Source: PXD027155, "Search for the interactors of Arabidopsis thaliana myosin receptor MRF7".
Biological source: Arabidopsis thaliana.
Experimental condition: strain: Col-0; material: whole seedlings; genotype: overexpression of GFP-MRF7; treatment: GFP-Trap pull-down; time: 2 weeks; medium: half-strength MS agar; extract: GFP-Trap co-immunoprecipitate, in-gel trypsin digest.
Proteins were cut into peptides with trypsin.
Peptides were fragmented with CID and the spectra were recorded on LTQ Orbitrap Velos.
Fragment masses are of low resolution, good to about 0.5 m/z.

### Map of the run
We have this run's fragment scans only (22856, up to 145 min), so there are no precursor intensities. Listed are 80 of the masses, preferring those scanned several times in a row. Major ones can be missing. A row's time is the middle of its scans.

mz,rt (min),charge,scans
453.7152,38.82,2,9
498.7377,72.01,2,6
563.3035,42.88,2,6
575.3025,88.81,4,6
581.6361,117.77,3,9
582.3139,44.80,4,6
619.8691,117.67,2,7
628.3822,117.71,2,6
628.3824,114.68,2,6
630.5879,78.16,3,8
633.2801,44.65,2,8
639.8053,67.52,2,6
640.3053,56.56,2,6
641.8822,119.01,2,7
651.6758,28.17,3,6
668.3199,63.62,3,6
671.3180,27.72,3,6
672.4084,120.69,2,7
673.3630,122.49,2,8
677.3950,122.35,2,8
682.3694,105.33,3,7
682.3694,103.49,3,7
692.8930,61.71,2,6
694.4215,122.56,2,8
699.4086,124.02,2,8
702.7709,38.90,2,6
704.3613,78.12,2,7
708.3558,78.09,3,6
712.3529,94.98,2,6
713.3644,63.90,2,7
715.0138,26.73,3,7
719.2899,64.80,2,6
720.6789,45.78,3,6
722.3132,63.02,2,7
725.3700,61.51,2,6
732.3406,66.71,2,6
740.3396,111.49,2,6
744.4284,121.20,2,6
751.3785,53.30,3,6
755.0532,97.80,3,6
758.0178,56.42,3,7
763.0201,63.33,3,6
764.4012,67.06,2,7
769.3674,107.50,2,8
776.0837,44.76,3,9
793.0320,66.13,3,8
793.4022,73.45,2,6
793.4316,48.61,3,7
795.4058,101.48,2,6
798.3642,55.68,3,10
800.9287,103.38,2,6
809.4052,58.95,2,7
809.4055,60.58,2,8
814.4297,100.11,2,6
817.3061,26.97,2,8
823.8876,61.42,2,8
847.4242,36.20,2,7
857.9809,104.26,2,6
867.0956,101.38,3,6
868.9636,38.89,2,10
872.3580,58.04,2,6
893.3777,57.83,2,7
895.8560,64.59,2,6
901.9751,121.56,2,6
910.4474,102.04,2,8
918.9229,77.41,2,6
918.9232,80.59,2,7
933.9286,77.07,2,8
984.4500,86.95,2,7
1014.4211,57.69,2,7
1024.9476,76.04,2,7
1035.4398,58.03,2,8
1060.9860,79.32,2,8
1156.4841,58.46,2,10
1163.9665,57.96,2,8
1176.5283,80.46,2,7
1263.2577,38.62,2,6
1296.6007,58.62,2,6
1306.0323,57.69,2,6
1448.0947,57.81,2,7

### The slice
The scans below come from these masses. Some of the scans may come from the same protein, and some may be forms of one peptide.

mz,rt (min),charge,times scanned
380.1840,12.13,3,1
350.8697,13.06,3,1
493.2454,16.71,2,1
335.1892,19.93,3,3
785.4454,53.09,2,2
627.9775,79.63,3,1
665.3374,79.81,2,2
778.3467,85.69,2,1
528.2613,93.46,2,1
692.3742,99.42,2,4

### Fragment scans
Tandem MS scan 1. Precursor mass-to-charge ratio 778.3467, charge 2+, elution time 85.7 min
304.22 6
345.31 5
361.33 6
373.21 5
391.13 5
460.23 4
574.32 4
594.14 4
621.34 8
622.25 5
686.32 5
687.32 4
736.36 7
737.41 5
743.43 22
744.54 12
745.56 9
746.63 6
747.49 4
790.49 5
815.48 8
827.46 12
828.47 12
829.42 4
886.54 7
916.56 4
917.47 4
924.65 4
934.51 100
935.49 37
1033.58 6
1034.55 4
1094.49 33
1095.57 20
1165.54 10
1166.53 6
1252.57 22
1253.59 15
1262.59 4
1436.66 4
Fragment matches: 361.33 [y3]; 621.34 [y5]; 736.36 [y6]; 934.51 [y8]; 1094.49 [y9]; 1165.54 [y10]; 1252.57 [y11]; 304.22 [b2]; 391.13 [b3]; 622.25 [b5]; 916.56 [y8-H2O]; 917.47 [y8-NH3]; 574.32 [y10-H2O^2]; 373.21 [b3-H2O]; 594.14 [a5]; 935.49 [y8 isotope]; 1095.57 [y9 isotope]; 1166.53 [y10 isotope]; 1253.59 [y11 isotope]
Assignment: C(pam)ESAC(cam)PTDFLSVR
Confidence in the match: likely, 75%
Close rivals: anything else - long shot, 25%
Source protein: Photosystem I iron-sulfur center (psaC, P62090), if the peptide is right

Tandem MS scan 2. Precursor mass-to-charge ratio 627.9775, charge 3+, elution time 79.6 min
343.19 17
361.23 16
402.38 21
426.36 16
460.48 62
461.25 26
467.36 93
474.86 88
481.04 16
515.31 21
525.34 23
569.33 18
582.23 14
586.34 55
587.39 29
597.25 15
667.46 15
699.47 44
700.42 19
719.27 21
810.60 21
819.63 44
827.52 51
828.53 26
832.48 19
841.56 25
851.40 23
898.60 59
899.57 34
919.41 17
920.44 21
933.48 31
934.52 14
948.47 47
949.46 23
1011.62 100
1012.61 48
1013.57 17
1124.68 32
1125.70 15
Fragment matches: no ion series assigned
Assignment: no reliable match

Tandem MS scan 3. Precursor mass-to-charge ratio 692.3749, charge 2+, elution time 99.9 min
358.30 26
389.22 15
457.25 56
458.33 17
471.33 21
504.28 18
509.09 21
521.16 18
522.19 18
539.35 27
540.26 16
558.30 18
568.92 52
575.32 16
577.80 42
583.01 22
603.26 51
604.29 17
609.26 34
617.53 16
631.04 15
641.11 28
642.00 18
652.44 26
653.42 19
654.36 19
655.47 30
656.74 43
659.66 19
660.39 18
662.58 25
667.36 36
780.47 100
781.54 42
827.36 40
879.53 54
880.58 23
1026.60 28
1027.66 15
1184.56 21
Fragment matches: 457.25 [y3]; 667.36 [y5]; 780.47 [y6]; 879.53 [y7]; 1026.60 [y8]; 577.80 [y9^2]; 504.28 [b4]; 603.26 [b5]; 575.32 [a5]; 458.33 [y3 isotope]; 604.29 [b5 isotope]; 781.54 [y6 isotope]; 880.58 [y7 isotope]; 1027.66 [y8 isotope]
Assignment: LDQM(ox)VIPIFYK at M+1
Confidence in the match: near certain, 99%
Source protein: Disease resistance protein RLM3 (RLM3, Q9FT77)

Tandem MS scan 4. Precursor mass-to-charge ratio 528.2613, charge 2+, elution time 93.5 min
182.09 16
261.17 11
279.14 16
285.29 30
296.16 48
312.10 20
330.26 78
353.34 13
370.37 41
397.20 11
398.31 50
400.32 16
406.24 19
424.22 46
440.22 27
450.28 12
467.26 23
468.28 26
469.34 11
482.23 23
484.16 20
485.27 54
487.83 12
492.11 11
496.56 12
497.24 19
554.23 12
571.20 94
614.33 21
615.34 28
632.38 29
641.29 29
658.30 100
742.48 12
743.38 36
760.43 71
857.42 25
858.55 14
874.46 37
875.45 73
Fragment matches: 182.09 [y1]; 296.16 [y2]; 424.22 [y3]; 571.20 [y4]; 658.30 [y5]; 285.29 [b3]; 398.31 [b4]; 485.27 [b5]; 632.38 [b6]; 760.43 [b7]; 874.46 [b8]; 279.14 [y2-NH3]; 406.24 [y3-H2O]; 554.23 [y4-NH3]; 641.29 [y5-NH3]; 467.26 [b5-H2O]; 468.28 [b5-NH3]; 614.33 [b6-H2O]; 615.34 [b6-NH3]; 742.48 [b7-H2O]; 743.38 [b7-NH3]; 857.42 [b8-NH3]; 858.55 [b8-NH3 isotope]
Assignment: IGNLSFQNY
Confidence in the match: near certain, 99%
Source protein: Cytochrome f (petA, P56771)

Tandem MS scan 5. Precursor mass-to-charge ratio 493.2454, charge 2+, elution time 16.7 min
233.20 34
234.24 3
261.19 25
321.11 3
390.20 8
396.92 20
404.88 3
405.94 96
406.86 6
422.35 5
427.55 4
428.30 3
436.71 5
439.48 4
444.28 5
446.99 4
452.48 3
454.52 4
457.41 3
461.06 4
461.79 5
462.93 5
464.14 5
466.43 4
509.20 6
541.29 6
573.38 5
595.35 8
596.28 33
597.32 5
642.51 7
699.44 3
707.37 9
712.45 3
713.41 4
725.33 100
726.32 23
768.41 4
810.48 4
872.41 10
Fragment matches: 321.11 [y3]; 422.35 [y4]; 509.20 [y5]; 596.28 [y6]; 725.33 [y7]; 872.41 [y8]; 436.71 [y8^2]; 261.19 [b2]; 390.20 [b3]; 707.37 [y7-H2O]; 233.20 [a2]; 597.32 [y6 isotope]; 726.32 [y7 isotope]
Assignment: LFESSTSSK
Confidence in the match: near certain, 99%
Source protein: Transmembrane protein (At5g65250, A0A654GEA5)

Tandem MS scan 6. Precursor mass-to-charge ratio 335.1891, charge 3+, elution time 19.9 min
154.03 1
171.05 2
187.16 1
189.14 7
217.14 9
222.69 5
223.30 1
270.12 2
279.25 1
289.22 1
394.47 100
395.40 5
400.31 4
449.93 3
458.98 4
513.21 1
Fragment matches: 394.47 [y7^2]; 400.31 [b4]
Assignment: KSIALSDNR
Confidence in the match: very likely, 85%
Close rivals: anything else - long shot, 15%
Source protein: COP1-interactive protein 1 (CIP1, F4JZY1)

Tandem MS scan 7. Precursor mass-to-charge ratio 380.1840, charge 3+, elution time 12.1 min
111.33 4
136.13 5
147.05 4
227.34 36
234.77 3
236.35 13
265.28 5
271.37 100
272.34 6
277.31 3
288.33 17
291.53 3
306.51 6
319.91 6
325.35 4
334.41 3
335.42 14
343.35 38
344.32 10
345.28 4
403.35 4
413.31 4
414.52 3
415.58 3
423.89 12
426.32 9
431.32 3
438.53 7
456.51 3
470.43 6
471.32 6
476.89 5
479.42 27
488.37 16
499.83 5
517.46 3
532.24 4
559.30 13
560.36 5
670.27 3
Fragment matches: 288.33 [y2]; 532.24 [y4]; 423.89 [y7^2]; 488.37 [y8^2]; 426.32 [b7^2]; 479.42 [y8-H2O^2]
Assignment: YEKGEEDIR
Confidence in the match: near certain, 98%
Source protein: Putative ion channel POLLUX-like 1 (At5g02940, Q8VZM7)

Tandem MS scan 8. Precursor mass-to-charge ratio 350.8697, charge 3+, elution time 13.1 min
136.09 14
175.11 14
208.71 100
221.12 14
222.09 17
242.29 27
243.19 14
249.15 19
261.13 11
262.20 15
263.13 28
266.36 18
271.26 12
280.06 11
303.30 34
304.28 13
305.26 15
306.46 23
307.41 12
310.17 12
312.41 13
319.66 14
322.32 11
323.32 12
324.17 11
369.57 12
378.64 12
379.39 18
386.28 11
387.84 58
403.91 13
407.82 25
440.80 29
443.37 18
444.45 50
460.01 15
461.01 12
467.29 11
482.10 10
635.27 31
Fragment matches: 175.11 [y1]; 303.30 [y2]; 208.71 [y3^2]; 266.36 [y4^2]; 387.84 [y6^2]; 444.45 [y7^2]; 635.27 [b5]; 249.15 [a2]; 136.09 [Y immonium]
Assignment: YLKDDLKR
Confidence in the match: near certain, 98%
Source protein: Long-chain-fatty-acid--[acyl-carrier-protein] ligase AEE15, chloroplastic (AAE15, Q8W471)

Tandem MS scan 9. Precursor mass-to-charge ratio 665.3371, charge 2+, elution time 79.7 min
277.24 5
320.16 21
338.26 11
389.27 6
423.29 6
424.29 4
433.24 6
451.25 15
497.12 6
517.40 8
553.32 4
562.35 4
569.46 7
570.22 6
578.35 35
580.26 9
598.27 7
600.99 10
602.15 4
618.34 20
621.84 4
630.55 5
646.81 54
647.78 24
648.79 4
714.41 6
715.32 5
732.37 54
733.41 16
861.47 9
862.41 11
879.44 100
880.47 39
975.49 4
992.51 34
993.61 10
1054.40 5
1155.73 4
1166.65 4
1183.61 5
Fragment matches: 389.27 [y3]; 517.40 [y4]; 618.34 [y5]; 732.37 [y6]; 879.44 [y7]; 992.51 [y8]; 1155.73 [y9]; 578.35 [y9^2]; 621.84 [y10^2]; 338.26 [b3]; 451.25 [b4]; 598.27 [b5]; 1054.40 [b9]; 1183.61 [b10]; 714.41 [y6-H2O]; 861.47 [y7-H2O]; 862.41 [y7-NH3]; 975.49 [y8-NH3]; 569.46 [y9-H2O^2]; 320.16 [b3-H2O]; 433.24 [b4-H2O]; 580.26 [b5-H2O]; 1166.65 [b10-NH3]; 423.29 [a4]; 733.41 [y6 isotope]; 880.47 [y7 isotope]; 993.61 [y8 isotope]
Assignment: SSYLFNTQLEK
Confidence in the match: near certain, 99%
Source protein: Putative ion channel POLLUX-like 1 (At5g02940, Q8VZM7)

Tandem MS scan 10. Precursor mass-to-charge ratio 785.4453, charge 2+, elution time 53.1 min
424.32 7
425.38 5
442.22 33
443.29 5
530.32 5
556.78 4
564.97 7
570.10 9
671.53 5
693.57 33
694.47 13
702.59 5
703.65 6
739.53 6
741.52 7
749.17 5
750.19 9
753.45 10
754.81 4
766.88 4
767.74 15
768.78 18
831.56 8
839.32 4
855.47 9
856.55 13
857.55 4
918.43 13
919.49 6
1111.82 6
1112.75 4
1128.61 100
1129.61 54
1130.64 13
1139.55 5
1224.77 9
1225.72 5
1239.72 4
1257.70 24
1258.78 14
Fragment matches: 530.32 [y5]; 702.59 [y7]; 831.56 [y8]; 918.43 [y9]; 1128.61 [y11]; 564.97 [y11^2]; 1257.70 [y12]; 693.57 [y13^2]; 750.19 [y14^2]; 442.22 [b4]; 739.53 [b7]; 1224.77 [b12]; 1239.72 [y12-H2O]; 424.32 [b4-H2O]; 443.29 [b4 isotope]; 919.49 [y9 isotope]; 1129.61 [y11 isotope]; 1225.72 [b12 isotope]; 1258.78 [y12 isotope]
Assignment: ALKEPISETAALAQK
Confidence in the match: near certain, 99%
Source protein: Transmembrane protein (At5g65250, A0A654GEA5)

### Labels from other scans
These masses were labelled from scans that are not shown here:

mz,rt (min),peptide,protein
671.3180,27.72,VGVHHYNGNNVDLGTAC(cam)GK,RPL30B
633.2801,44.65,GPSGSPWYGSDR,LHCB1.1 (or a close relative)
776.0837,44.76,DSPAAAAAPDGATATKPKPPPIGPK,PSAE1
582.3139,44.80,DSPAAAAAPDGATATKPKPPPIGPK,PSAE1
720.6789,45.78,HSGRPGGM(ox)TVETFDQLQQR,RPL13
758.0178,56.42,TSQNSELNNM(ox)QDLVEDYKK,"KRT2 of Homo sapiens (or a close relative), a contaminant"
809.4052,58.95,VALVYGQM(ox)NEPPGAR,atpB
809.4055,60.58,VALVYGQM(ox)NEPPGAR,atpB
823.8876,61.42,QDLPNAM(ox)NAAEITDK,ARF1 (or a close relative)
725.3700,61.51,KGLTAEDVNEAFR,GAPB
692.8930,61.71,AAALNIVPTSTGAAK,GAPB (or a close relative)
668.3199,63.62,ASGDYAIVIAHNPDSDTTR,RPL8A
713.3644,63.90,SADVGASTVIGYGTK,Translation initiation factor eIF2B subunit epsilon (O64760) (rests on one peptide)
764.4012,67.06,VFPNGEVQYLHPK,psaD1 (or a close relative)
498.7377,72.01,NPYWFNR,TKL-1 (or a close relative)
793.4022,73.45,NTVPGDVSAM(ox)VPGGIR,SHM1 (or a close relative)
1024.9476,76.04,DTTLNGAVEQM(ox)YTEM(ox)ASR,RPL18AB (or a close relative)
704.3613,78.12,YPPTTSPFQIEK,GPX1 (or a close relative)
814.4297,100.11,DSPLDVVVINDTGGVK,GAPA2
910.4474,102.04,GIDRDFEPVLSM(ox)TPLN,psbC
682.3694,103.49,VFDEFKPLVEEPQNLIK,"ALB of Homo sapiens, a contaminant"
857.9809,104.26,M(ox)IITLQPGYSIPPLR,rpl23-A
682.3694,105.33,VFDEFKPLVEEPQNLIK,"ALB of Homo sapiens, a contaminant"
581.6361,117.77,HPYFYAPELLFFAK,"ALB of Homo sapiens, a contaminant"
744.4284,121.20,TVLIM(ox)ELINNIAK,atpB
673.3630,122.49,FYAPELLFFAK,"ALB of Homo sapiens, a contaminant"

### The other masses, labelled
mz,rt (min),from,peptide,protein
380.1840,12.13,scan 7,YEKGEEDIR,At5g02940
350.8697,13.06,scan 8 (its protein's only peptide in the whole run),YLKDDLKR,AAE15 (rests on one peptide)
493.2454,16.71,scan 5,LFESSTSSK,Transmembrane protein (A0A654GEA5)
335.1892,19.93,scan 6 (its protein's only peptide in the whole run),KSIALSDNR,CIP1 (rests on one peptide)
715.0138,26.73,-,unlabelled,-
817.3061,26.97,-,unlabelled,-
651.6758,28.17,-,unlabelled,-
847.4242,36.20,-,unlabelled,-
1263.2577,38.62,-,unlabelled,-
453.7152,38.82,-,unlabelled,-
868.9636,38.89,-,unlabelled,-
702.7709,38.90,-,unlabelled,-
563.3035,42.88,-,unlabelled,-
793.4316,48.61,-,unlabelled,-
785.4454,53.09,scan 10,ALKEPISETAALAQK,Transmembrane protein (A0A654GEA5)
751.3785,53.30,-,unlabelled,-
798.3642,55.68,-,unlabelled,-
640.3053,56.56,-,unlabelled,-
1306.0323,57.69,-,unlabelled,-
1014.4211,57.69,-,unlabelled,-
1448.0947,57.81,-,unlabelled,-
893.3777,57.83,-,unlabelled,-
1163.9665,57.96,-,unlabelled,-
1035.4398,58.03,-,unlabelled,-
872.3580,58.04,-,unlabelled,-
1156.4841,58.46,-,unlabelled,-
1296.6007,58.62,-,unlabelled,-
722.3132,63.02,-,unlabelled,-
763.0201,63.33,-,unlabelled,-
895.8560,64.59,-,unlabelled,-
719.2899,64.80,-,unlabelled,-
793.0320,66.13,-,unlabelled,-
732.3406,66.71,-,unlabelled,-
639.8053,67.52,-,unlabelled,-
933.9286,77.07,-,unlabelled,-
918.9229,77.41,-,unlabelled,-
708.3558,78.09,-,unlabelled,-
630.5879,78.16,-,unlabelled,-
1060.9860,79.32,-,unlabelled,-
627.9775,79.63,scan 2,unlabelled,-
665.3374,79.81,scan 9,SSYLFNTQLEK,At5g02940
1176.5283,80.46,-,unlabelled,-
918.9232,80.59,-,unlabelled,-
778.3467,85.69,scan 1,C(pam)ESAC(cam)PTDFLSVR (uncertain),"psaC, if the peptide is right"
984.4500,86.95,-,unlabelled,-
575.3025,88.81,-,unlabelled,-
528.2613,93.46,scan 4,IGNLSFQNY,petA
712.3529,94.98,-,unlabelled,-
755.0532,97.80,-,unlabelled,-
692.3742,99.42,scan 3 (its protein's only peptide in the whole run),LDQM(ox)VIPIFYK at M+1,RLM3 (rests on one peptide)
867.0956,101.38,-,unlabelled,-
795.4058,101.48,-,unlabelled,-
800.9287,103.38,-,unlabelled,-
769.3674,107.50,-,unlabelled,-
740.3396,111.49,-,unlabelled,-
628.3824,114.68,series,"probably a PEG-type polymer or detergent, in a series 44.026 Da apart in neutral mass",-
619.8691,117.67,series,"probably a PEG-type polymer or detergent, in a series 44.026 Da apart in neutral mass",-
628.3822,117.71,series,"probably a PEG-type polymer or detergent, in a series 44.026 Da apart in neutral mass",-
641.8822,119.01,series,"probably a PEG-type polymer or detergent, in a series 44.026 Da apart in neutral mass",-
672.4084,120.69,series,"probably a PEG-type polymer or detergent, in a series 44.026 Da apart in neutral mass",-
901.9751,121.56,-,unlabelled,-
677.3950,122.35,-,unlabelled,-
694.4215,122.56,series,"probably a PEG-type polymer or detergent, in a series 44.026 Da apart in neutral mass",-
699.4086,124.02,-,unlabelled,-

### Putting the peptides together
- Scans 5 and 10: 2 peptides of Transmembrane protein (At5g65250, A0A654GEA5). These scans cover residues 206-220 and 269-277 of its 300 residues.
- Scans 7 and 9: 2 peptides of Putative ion channel POLLUX-like 1 (At5g02940, Q8VZM7). These scans cover residues 146-156 and 631-639 of its 813 residues.